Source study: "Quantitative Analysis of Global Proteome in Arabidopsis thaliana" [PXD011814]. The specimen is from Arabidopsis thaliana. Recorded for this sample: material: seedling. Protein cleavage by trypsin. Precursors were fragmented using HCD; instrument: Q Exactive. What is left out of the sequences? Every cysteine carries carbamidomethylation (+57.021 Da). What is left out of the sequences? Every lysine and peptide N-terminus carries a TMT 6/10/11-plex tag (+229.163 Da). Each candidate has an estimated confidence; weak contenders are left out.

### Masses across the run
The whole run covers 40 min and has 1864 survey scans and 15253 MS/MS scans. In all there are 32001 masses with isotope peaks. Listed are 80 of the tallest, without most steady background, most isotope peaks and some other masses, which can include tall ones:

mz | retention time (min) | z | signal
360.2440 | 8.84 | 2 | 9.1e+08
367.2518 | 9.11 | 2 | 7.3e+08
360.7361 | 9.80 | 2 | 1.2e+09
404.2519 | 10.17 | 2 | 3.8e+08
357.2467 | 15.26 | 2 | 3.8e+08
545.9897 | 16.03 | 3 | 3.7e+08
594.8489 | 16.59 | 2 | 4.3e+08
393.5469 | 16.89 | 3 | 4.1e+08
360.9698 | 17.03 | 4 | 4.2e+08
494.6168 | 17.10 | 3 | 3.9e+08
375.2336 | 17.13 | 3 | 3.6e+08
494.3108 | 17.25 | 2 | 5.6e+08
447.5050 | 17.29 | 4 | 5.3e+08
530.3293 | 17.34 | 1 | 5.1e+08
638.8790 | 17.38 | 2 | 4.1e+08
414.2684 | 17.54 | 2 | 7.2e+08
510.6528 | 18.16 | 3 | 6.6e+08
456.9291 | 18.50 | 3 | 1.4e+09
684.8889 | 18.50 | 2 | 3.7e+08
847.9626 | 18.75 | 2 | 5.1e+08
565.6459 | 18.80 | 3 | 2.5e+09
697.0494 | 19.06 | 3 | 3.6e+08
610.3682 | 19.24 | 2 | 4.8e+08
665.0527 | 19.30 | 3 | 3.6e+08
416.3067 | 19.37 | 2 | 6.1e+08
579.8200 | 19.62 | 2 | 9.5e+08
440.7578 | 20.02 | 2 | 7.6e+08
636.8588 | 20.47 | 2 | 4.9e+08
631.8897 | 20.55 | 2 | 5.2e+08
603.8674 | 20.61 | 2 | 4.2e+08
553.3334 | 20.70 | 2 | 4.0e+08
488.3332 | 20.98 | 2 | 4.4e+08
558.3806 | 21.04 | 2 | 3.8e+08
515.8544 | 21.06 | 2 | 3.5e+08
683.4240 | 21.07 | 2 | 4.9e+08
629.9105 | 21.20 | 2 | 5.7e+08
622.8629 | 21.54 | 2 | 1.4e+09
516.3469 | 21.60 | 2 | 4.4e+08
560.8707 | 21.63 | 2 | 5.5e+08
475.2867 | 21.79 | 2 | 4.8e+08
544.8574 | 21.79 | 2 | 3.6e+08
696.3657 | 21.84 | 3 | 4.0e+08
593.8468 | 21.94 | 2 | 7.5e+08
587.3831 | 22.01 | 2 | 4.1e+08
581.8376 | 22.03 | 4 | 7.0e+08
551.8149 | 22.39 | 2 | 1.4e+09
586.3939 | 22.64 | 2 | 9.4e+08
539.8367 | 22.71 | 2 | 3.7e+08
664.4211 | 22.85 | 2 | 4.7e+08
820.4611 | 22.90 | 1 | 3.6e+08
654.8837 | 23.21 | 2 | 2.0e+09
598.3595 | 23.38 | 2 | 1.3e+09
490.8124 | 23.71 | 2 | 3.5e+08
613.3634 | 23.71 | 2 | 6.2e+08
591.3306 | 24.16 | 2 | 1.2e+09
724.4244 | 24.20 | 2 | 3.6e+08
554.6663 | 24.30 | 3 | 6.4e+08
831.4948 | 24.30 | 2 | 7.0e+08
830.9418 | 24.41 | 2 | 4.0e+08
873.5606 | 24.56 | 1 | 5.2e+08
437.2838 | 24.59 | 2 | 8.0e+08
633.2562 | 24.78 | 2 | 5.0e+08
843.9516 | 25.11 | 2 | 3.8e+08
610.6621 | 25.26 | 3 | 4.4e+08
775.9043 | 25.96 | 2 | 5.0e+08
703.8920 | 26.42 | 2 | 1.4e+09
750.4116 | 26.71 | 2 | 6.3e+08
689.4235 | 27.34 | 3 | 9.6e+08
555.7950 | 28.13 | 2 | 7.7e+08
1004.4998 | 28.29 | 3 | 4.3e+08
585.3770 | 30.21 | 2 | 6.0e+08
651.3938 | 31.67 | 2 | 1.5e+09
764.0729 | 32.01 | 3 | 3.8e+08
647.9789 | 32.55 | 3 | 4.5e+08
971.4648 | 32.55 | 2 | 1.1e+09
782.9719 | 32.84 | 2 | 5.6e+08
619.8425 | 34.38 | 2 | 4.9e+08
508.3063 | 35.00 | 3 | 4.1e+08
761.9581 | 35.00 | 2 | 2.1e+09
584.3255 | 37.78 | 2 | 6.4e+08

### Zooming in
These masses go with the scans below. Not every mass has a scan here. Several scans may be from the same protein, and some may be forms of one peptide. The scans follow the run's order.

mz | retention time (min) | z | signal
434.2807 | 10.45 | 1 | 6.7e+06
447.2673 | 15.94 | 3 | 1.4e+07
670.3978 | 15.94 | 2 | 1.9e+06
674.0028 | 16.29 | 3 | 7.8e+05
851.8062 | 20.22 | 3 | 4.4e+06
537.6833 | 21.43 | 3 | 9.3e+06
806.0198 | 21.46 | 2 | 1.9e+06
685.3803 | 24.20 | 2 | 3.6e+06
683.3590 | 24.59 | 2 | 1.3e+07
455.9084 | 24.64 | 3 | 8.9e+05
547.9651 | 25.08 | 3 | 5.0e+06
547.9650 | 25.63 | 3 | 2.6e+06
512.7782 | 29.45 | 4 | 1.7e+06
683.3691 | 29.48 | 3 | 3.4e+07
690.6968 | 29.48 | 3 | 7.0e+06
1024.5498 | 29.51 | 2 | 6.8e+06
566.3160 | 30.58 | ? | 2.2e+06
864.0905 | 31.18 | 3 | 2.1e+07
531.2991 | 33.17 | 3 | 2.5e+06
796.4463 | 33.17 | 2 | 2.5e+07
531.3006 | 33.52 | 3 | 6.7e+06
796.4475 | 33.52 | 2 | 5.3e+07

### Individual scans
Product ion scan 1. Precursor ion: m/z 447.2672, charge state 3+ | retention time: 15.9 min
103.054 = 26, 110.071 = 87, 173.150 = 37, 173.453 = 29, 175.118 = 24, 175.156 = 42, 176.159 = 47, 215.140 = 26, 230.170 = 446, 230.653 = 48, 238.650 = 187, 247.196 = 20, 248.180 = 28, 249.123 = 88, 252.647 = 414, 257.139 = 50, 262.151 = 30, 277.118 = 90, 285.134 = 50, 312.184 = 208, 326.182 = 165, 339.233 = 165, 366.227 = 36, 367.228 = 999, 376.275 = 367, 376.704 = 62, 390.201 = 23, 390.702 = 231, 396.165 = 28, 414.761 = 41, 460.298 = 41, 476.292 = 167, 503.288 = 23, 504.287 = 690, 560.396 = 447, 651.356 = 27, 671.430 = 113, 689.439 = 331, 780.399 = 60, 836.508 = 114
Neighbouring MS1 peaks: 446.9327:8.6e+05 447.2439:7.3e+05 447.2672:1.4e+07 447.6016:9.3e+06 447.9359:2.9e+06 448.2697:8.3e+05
Possible sequences:
#1 HHFELAK (0.98)
From: glucose-6-phosphate 1-epimerase (At5g57330, A0A178UC08)
Assigned peaks: imm H at 110.071 | intact tag at 230.170 | int(FE-CO) at 249.123 | b2++ at 252.647 | int(HF-CO) at 257.139 | int(FE) at 277.118 | int(HF) at 285.134 | b3++ at 326.182 | a1+ at 339.233 | b1+ at 367.228 | y1+ at 376.275 | int(FEL) at 390.201 | b4++ at 390.702 | a2+ at 476.292 | b2+ at 504.287 | y3+ at 560.396 | b3+ at 651.356 | y4-H2O+ at 671.430 | y4+ at 689.439 | b4+ at 780.399 | y5+ at 836.508

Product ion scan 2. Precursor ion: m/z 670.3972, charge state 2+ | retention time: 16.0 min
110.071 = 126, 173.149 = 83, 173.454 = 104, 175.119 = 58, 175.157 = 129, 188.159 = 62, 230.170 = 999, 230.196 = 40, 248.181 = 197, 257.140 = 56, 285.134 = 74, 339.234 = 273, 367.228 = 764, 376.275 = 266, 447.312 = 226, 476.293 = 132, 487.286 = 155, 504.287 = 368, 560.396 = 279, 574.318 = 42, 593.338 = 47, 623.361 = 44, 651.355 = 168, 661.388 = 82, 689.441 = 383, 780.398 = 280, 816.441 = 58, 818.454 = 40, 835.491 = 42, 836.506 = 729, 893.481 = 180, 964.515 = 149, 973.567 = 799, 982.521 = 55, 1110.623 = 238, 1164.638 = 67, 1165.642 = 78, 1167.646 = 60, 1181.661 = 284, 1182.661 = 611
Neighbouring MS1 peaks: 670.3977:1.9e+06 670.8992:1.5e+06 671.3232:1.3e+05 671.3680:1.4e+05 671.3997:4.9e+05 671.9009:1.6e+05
The same neutral mass as scan 1, at another charge and at about the same time. Shared peaks include scan 1's b1+, b2+, b3+, b4+, y1+, y3+, y4+ and y5+.
Possible sequences:
#1 HHFELAK (0.99)
From: glucose-6-phosphate 1-epimerase (At5g57330, A0A178UC08)
Assigned peaks: imm H at 110.071 | intact tag at 230.170 | int(HF-CO) at 257.140 | int(HF) at 285.134 | a1+ at 339.234 | b1+ at 367.228 | y1+ at 376.275 | y2+ at 447.312 | a2+ at 476.293 | y6++ at 487.286 | b2+ at 504.287 | y3+ at 560.396 | a3+ at 623.361 | b3+ at 651.355 | prec-H2O++ at 661.388 | y4+ at 689.441 | b4+ at 780.398 | y5+ at 836.506 | b5+ at 893.481 | b6+ at 964.515 | y6+ at 973.567

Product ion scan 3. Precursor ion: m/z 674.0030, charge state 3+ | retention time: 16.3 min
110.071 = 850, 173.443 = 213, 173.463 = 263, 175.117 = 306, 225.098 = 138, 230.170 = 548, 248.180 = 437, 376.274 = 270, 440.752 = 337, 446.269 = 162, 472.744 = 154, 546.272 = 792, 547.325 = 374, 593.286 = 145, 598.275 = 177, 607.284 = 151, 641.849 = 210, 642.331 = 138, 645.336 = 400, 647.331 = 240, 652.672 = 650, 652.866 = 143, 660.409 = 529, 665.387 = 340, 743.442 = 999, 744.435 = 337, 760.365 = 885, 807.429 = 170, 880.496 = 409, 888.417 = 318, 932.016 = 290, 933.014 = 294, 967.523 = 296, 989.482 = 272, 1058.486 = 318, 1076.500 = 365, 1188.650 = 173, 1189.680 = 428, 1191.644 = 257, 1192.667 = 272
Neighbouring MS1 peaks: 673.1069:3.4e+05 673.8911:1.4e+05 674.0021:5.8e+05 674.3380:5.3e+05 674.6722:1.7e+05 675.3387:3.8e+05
Possible sequences:
#1 SNDVDQTSHM[+15.9949]LTVATR (0.99)
From: Ubiquitin carboxyl-terminal hydrolase 6 (UBP6, Q949Y0)
Assigned peaks: imm H at 110.071 | y1+ at 175.117 | int(SH) at 225.098 | intact tag at 230.170 | y8-CH4SO++ at 440.752 | y4+ at 446.269 | y8++ at 472.744 | b3+ at 546.272 | y5+ at 547.325 | b9-H2O++ at 598.275 | b9++ at 607.284 | b4+ at 645.336 | prec-CH4SO+++ at 652.672 | y6+ at 660.409 | b5+ at 760.365 | y7+ at 807.429 | y8-CH4SO+ at 880.496 | b6+ at 888.417 | y9-CH4SO+ at 967.523 | b7+ at 989.482 | b8-H2O+ at 1058.486 | b8+ at 1076.500

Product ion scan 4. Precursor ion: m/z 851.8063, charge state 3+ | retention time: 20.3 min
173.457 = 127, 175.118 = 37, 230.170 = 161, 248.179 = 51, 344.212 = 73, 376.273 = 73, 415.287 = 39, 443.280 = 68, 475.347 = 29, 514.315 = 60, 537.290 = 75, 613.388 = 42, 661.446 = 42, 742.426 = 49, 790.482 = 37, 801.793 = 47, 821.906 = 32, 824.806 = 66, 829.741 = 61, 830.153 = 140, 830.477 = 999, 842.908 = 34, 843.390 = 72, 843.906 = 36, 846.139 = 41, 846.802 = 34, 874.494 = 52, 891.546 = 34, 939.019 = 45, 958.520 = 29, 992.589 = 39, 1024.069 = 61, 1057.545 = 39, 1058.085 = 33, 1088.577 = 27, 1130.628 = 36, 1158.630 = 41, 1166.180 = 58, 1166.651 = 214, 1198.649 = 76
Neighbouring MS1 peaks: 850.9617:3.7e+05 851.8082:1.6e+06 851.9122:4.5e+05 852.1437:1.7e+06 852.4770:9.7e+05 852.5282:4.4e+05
Possible sequences:
#1 NVAVEGEEM[+15.9949]KTTESVVK (0.99)
From: Light-harvesting complex-like protein 3 isotype 1, chloroplastic (LIL3.1, Q9SYX1)
Assigned peaks: intact tag at 230.170 | b1+ at 344.212 | y1+ at 376.273 | a2+ at 415.287 | b2+ at 443.280 | y2+ at 475.347 | b3+ at 514.315 | b4+ at 613.388 | y4+ at 661.446 | b5+ at 742.426 | y5+ at 790.482 | prec-CH4SO+++ at 830.477 | prec-NH3+++ at 846.139 | y6-NH3+ at 874.494 | y6+ at 891.546 | y7+ at 992.589 | b8+ at 1057.545

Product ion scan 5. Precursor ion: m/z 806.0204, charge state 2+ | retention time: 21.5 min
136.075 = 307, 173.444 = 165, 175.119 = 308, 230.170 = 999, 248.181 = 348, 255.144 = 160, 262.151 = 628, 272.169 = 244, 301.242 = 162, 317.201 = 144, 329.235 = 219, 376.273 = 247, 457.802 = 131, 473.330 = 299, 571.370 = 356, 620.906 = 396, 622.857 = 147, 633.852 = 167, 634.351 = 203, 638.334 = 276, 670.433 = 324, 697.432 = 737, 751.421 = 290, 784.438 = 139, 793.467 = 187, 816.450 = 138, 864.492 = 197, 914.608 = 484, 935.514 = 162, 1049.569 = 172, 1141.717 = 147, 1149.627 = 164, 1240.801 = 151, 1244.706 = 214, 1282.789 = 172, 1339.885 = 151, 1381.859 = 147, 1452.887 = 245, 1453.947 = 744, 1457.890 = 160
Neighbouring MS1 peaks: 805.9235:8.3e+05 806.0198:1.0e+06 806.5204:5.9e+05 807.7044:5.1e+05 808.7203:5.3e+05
Possible sequences:
#1 VIKDVQVVPR (0.99)
From: F14L17.11 protein (F14L17.11, Q9M9S8)
Assigned peaks: y1+ at 175.119 | intact tag at 230.170 | y2-NH3+ at 255.144 | y2+ at 272.169 | a1+ at 301.242 | b1+ at 329.235 | b6++ at 571.370 | b7++ at 620.906 | b8++ at 670.433 | y6+ at 697.432 | b4+ at 914.608 | b6+ at 1141.717 | b7+ at 1240.801 | y9+ at 1282.789 | b8+ at 1339.885

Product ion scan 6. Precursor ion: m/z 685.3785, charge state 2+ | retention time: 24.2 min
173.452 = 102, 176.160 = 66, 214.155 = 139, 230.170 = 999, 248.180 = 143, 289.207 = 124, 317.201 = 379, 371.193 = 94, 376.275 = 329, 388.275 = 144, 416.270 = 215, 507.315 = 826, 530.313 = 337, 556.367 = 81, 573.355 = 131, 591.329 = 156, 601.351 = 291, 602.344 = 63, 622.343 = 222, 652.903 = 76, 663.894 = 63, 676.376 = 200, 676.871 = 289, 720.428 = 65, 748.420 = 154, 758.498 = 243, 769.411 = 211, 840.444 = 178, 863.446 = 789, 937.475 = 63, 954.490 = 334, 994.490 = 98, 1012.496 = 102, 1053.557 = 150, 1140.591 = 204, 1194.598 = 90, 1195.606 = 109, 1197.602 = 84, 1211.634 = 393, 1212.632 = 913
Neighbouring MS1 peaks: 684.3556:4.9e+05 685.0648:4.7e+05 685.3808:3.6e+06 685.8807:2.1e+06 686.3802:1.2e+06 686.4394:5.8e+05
Possible sequences:
#1 SVNAFDMK (0.99)
From: Subtilisin-like protease SBT4.12 (SBT4.12, Q8L7D2)
Assigned peaks: intact tag at 230.170 | a1+ at 289.207 | b1+ at 317.201 | y1+ at 376.275 | a2+ at 388.275 | b2+ at 416.270 | y2+ at 507.315 | b3+ at 530.313 | a4+ at 573.355 | b4+ at 601.351 | y3+ at 622.343 | prec-H2O++ at 676.376 | prec-NH3++ at 676.871 | a5+ at 720.428 | b5+ at 748.420 | y4+ at 769.411 | y5+ at 840.444 | b6+ at 863.446 | y6+ at 954.490 | b7+ at 994.490 | y7+ at 1053.557

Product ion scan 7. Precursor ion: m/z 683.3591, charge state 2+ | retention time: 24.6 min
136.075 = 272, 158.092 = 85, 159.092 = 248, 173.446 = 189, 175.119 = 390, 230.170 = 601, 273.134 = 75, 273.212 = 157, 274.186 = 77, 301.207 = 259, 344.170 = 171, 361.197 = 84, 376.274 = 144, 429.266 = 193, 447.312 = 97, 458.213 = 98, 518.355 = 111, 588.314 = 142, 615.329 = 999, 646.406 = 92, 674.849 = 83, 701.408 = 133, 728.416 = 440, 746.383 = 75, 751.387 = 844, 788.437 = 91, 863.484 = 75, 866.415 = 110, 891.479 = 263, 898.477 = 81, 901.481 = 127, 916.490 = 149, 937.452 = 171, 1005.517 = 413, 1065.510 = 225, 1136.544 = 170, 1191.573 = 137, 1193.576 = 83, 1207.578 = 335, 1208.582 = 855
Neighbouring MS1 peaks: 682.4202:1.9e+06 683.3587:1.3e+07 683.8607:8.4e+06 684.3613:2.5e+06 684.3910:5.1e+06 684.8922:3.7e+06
Possible sequences:
#1 AQADLYNWR (0.99)
From: Phosphoserine aminotransferase 1, chloroplastic (PSAT1, Q96255)
Assigned peaks: imm Y at 136.075 | y1-NH3+ at 158.092 | imm W at 159.092 | y1+ at 175.119 | intact tag at 230.170 | a1+ at 273.212 | b1+ at 301.207 | y2-NH3+ at 344.170 | y2+ at 361.197 | b2+ at 429.266 | y3-NH3+ at 458.213 | b4+ at 615.329 | prec-NH3++ at 674.849 | b5+ at 728.416 | y5+ at 751.387 | a6+ at 863.484 | y6+ at 866.415 | b6+ at 891.479 | y7+ at 937.452 | b7+ at 1005.517 | y8+ at 1065.510

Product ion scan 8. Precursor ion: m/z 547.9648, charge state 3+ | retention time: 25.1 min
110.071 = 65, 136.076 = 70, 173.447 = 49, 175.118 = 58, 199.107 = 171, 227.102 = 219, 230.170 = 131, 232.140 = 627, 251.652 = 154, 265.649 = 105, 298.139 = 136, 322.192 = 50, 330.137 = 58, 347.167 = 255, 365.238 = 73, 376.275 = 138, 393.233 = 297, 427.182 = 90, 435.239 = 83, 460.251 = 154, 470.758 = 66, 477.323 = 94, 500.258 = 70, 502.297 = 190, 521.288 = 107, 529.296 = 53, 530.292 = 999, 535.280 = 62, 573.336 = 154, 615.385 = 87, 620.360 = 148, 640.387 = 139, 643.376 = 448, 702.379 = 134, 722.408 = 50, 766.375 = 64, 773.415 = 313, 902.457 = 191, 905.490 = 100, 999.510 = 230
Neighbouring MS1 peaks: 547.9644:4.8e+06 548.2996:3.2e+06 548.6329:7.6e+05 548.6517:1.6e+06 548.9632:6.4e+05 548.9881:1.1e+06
Possible sequences:
#1 YHLPEAELLN[+0.9840]GR (0.99)
From: Light-harvesting complex-like protein 3 isotype 1, chloroplastic (LIL3.1, Q9SYX1) (or a close relative)
Assigned peaks: imm H at 110.071 | imm Y at 136.076 | y1+ at 175.118 | int(PE-CO) at 199.107 | int(PE) at 227.102 | intact tag at 230.170 | y2+ at 232.140 | b2++ at 265.649 | int(PEA) at 298.139 | b3++ at 322.192 | y3-NH3+ at 330.137 | y3+ at 347.167 | a1+ at 365.238 | b1+ at 393.233 | int(PEAE) at 427.182 | b5++ at 435.239 | y4+ at 460.251 | b6++ at 470.758 | y9++ at 500.258 | a2+ at 502.297 | b2+ at 530.292 | b7++ at 535.280 | y5+ at 573.336 | a3+ at 615.385 | b3+ at 643.376 | y6+ at 702.379 | y7+ at 773.415 | y8+ at 902.457 | y9+ at 999.510

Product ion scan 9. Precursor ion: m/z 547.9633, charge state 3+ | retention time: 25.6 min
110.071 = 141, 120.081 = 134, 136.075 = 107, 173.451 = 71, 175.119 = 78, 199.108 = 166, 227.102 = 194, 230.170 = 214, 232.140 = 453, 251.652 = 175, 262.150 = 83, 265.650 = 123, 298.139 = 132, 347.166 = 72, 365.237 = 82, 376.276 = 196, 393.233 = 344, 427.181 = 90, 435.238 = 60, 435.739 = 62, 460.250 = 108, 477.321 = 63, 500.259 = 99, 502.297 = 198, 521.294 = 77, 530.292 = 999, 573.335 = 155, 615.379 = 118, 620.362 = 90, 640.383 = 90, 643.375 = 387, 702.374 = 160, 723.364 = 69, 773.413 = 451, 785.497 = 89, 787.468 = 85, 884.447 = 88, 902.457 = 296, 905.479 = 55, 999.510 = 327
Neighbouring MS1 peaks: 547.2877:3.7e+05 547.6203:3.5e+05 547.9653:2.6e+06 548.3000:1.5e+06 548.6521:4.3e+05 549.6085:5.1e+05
The same precursor as scan 8. Recurring here: scan 8's y3+, y4+, y5+, y6+, y7+, y8+, y9+ and y9++.
Possible sequences:
#1 YHLPEAELLN[+0.9840]GR (0.99)
From: Light-harvesting complex-like protein 3 isotype 1, chloroplastic (LIL3.1, Q9SYX1) (or a close relative)
Assigned peaks: imm H at 110.071 | imm Y at 136.075 | y1+ at 175.119 | int(PE-CO) at 199.108 | int(PE) at 227.102 | intact tag at 230.170 | y2+ at 232.140 | b2++ at 265.650 | int(PEA) at 298.139 | y3+ at 347.166 | a1+ at 365.237 | b1+ at 393.233 | int(PEAE) at 427.181 | b5++ at 435.238 | b5++ isotope at 435.739 | y4+ at 460.250 | y9++ at 500.259 | a2+ at 502.297 | b2+ at 530.292 | y5+ at 573.335 | a3+ at 615.379 | b3+ at 643.375 | y6+ at 702.374 | y7+ at 773.413 | y8-H2O+ at 884.447 | y8+ at 902.457 | y9+ at 999.510

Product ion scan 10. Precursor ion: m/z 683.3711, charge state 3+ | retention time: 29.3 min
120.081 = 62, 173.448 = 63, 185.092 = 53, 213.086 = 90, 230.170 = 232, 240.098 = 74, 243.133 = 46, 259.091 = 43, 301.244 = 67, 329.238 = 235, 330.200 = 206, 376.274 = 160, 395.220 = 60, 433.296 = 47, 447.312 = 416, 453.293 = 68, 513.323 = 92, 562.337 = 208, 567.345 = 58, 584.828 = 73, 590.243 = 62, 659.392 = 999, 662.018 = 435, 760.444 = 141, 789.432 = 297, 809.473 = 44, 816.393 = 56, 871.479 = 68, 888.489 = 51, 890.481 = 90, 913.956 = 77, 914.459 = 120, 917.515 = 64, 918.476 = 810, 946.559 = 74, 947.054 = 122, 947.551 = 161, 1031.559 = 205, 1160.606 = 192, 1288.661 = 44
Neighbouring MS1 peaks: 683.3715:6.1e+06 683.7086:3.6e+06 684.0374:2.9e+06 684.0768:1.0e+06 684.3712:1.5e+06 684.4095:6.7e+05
Possible sequences:
#1 VPSFEELEQTPDAK (0.99)
From: Phosphoserine aminotransferase 1, chloroplastic (PSAT1, Q96255)
Assigned peaks: imm F at 120.081 | int(PS) at 185.092 | int(PD) at 213.086 | intact tag at 230.170 | int(EL) at 243.133 | int(EE) at 259.091 | a1+ at 301.244 | b1+ at 329.238 | y4++ at 330.200 | y1+ at 376.274 | y2+ at 447.312 | b3+ at 513.323 | y3+ at 562.337 | int(PSFEE) at 590.243 | y4+ at 659.392 | y5+ at 760.444 | b5+ at 789.432 | y6-NH3+ at 871.479 | a6+ at 890.481 | b6+ at 918.476 | b7+ at 1031.559 | b8+ at 1160.606 | b9+ at 1288.661

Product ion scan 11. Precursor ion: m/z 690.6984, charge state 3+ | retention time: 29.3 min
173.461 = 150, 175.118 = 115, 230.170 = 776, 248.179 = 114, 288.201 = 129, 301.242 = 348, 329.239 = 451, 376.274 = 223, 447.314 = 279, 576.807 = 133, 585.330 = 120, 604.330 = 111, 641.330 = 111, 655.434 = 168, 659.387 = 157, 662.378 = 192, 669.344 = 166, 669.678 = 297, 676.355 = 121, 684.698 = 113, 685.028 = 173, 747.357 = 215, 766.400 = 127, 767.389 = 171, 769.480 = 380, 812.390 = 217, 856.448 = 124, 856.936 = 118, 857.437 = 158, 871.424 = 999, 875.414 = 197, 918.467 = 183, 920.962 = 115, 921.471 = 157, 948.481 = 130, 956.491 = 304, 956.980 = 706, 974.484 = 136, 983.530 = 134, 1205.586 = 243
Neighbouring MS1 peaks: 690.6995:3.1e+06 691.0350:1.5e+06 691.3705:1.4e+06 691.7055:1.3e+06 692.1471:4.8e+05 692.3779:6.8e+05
Possible sequences:
#1 VPSFEELEQTPDAK + a sodium ion in place of a proton (+21.982 Da) (site open) (0.40)
#2 something else (0.60)
From: Phosphoserine aminotransferase 1, chloroplastic (PSAT1, Q96255), if the peptide is right
Assigned peaks: intact tag at 230.170 | a1+ at 301.242 | b1+ at 329.239 | y1+ at 376.274 | y2+ at 447.314 | y8++ at 576.807 | y9++ at 641.330 | y4+ at 659.387 | prec-H2O+++ at 684.698 | prec-NH3+++ at 685.028 | y13++ at 871.424 | b6+ at 918.467

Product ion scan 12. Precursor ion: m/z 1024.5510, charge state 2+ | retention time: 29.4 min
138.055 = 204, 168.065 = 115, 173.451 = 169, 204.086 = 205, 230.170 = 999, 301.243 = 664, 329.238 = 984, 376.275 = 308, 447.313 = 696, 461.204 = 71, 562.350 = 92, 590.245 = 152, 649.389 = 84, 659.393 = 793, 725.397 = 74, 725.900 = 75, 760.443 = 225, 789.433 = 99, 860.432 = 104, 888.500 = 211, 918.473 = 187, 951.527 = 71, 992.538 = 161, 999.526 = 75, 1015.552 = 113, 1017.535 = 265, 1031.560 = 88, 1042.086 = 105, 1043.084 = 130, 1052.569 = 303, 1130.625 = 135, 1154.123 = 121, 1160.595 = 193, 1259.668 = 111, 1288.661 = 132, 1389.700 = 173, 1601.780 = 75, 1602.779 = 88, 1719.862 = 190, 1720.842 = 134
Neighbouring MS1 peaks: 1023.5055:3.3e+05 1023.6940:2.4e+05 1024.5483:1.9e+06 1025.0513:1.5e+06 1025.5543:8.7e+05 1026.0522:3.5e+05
The same neutral mass as scan 10, in a different charge state and at about the same time. Shared peaks include that scan's b6+, b7+, b8+, b9+, y1+, y2+, y4+ and y5+.
Possible sequences:
#1 VPSFEELEQTPDAK (0.99)
From: Phosphoserine aminotransferase 1, chloroplastic (PSAT1, Q96255)
Assigned peaks: intact tag at 230.170 | a1+ at 301.243 | b1+ at 329.238 | y1+ at 376.275 | y2+ at 447.313 | int(PSFE) at 461.204 | int(PSFEE) at 590.245 | y4+ at 659.393 | y5+ at 760.443 | b5+ at 789.433 | y13++ at 860.432 | y6+ at 888.500 | b6+ at 918.473 | y7-H2O+ at 999.526 | prec-H2O++ at 1015.552 | y7+ at 1017.535 | b7+ at 1031.560 | y8+ at 1130.625 | b8+ at 1160.595 | y9+ at 1259.668 | b9+ at 1288.661 | b10+ at 1389.700 | b12+ at 1601.780 | b12+ isotope at 1602.779 | y13+ at 1719.862

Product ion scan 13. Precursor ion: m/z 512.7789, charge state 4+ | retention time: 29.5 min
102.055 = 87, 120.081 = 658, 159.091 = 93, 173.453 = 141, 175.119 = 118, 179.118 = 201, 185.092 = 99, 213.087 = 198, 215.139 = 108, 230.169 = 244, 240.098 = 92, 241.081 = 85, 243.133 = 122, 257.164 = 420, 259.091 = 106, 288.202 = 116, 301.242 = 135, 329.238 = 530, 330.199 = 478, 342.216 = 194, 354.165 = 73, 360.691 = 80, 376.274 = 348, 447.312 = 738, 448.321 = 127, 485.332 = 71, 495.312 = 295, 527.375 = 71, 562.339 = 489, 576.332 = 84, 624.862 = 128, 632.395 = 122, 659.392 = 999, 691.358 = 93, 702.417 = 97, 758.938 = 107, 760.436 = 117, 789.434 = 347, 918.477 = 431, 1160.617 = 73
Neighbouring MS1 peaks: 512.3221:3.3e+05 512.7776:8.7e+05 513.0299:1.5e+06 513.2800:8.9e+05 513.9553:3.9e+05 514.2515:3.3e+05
The same neutral mass as scan 12, at another charge and at about the same time. The peaks in common include that scan's b1+, b5+, b6+, y1+, y2+, y4+ and y5+.
Possible sequences:
#1 VPSFEELEQTPDAK (0.99)
From: Phosphoserine aminotransferase 1, chloroplastic (PSAT1, Q96255)
Assigned peaks: imm E at 102.055 | imm F at 120.081 | int(PS) at 185.092 | int(PD) at 213.087 | int(EL-CO) at 215.139 | intact tag at 230.169 | int(EE-H2O) at 241.081 | int(EL) at 243.133 | int(EE) at 259.091 | a1+ at 301.242 | b1+ at 329.238 | y4++ at 330.199 | y1+ at 376.274 | y2+ at 447.312 | a3+ at 485.332 | b3-H2O+ at 495.312 | y3+ at 562.339 | y4+ at 659.392 | y5+ at 760.436 | b5+ at 789.434 | b6+ at 918.477

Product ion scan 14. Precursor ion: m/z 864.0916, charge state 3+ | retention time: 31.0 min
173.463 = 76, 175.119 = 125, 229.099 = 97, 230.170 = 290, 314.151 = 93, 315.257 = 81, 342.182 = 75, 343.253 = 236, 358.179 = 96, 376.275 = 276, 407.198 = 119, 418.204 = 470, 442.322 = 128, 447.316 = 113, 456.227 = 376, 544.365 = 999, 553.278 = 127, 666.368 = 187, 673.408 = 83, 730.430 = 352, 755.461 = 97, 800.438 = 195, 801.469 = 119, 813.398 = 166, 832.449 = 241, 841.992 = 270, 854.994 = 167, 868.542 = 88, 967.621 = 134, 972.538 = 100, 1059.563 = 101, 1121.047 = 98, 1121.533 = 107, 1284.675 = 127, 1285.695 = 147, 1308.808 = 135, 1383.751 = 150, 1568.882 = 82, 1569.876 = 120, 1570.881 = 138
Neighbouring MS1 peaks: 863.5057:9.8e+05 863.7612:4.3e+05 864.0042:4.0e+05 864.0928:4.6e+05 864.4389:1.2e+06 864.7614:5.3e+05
Possible sequences: no peptide assigned

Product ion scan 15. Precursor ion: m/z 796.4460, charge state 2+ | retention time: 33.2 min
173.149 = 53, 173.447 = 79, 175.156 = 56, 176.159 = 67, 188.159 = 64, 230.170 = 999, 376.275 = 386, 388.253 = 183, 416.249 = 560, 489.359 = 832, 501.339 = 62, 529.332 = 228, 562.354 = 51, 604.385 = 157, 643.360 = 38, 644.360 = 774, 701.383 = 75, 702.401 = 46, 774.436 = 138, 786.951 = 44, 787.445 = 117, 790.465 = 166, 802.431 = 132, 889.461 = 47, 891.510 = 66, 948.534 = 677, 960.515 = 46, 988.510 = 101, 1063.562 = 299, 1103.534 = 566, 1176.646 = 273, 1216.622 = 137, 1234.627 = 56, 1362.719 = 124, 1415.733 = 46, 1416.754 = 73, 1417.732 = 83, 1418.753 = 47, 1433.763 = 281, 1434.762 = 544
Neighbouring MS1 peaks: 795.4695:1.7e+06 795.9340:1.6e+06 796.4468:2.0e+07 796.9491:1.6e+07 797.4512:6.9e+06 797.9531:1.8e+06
Possible sequences:
#1 WIN[+0.9840]GTWDLK (0.99)
From: Light-harvesting complex-like protein 3 isotype 1, chloroplastic (LIL3.1, Q9SYX1)
Assigned peaks: intact tag at 230.170 | y1+ at 376.275 | a1+ at 388.253 | b1+ at 416.249 | y2+ at 489.359 | a2+ at 501.339 | b2+ at 529.332 | y3+ at 604.385 | b3+ at 644.360 | b4+ at 701.383 | a5+ at 774.436 | prec-H2O++ at 787.445 | y4+ at 790.465 | b5+ at 802.431 | y5+ at 891.510 | y6+ at 948.534 | a6+ at 960.515 | b6+ at 988.510 | y7+ at 1063.562 | b7+ at 1103.534 | y8+ at 1176.646 | b8+ at 1216.622

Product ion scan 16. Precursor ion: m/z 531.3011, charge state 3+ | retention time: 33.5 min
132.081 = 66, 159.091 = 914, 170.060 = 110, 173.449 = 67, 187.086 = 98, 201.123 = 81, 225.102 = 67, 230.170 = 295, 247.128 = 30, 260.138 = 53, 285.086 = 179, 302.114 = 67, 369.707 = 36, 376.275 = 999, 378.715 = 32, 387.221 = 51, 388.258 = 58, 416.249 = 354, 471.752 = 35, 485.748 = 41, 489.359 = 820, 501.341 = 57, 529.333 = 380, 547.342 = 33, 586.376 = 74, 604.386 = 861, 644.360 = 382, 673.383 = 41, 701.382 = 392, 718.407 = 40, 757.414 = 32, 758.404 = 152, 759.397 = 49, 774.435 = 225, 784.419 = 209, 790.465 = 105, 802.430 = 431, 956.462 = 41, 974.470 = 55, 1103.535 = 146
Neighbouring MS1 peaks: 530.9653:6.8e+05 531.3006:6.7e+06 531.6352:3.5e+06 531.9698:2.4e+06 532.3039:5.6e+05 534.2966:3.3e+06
The same neutral mass as scan 15, in a different charge state and at about the same time. Recurring here: that scan's b3+, b4+, b5+, b7+, y1+, y2+, y3+ and y4+.
Possible sequences:
#1 WIN[+0.9840]GTWDLK (0.99)
From: Light-harvesting complex-like protein 3 isotype 1, chloroplastic (LIL3.1, Q9SYX1)
Assigned peaks: imm W at 159.091 | intact tag at 230.170 | int(WD) at 302.114 | y1+ at 376.275 | y4-NH3++ at 387.221 | a1+ at 388.258 | b1+ at 416.249 | y2+ at 489.359 | a2+ at 501.341 | b2+ at 529.333 | y3-H2O+ at 586.376 | y3+ at 604.386 | b3+ at 644.360 | a4+ at 673.383 | b4+ at 701.382 | a5+ at 774.435 | b5-H2O+ at 784.419 | y4+ at 790.465 | b5+ at 802.430 | b7+ at 1103.535

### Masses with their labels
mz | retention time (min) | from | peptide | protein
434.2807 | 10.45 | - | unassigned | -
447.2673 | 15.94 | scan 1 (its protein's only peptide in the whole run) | HHFELAK | glucose-6-phosphate 1-epimerase (A0A178UC08) (rests on one peptide)
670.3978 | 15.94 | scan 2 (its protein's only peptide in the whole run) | HHFELAK | glucose-6-phosphate 1-epimerase (A0A178UC08) (rests on one peptide)
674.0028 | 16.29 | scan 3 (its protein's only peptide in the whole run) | SNDVDQTSHM[+15.9949]LTVATR | UBP6 (rests on one peptide)
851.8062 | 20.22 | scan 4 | NVAVEGEEM[+15.9949]KTTESVVK | LIL3.1
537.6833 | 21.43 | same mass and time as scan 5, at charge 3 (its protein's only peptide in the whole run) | VIKDVQVVPR | F14L17.11 (rests on one peptide)
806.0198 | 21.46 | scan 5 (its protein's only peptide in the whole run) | VIKDVQVVPR | F14L17.11 (rests on one peptide)
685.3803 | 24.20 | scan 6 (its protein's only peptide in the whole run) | SVNAFDMK | SBT4.12 (rests on one peptide)
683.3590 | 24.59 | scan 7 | AQADLYNWR | PSAT1
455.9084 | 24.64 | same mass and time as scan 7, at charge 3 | AQADLYNWR | PSAT1
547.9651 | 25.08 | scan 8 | YHLPEAELLN[+0.9840]GR | LIL3.1 (or a close relative)
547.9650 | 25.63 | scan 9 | YHLPEAELLN[+0.9840]GR | LIL3.1 (or a close relative)
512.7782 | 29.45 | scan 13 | VPSFEELEQTPDAK | PSAT1
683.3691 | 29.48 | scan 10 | VPSFEELEQTPDAK | PSAT1
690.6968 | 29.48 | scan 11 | VPSFEELEQTPDAK plus a sodium ion in place of a proton (+21.982 Da), site not determined (only a guess) | PSAT1, if the peptide is right
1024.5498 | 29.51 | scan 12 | VPSFEELEQTPDAK | PSAT1
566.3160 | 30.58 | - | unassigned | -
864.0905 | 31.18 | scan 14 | unassigned | -
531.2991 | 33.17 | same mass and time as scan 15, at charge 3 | WIN[+0.9840]GTWDLK | LIL3.1
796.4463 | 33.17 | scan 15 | WIN[+0.9840]GTWDLK | LIL3.1
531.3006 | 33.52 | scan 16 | WIN[+0.9840]GTWDLK | LIL3.1
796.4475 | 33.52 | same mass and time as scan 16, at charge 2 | WIN[+0.9840]GTWDLK | LIL3.1

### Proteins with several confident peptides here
- Scans 4, 8, 9, 15 and 16: 3 peptides of Light-harvesting complex-like protein 3 isotype 1, chloroplastic (LIL3.1, Q9SYX1). These scans cover residues 85-101, 107-115 and 168-179 of its 262 residues. 1 of the peptides could also come from a close relative.
- Scans 7, 10, 12 and 13: 2 peptides of Phosphoserine aminotransferase 1, chloroplastic (PSAT1, Q96255). These scans cover residues 91-99 and 199-212 of its 430 residues. Scan 11 may belong here too.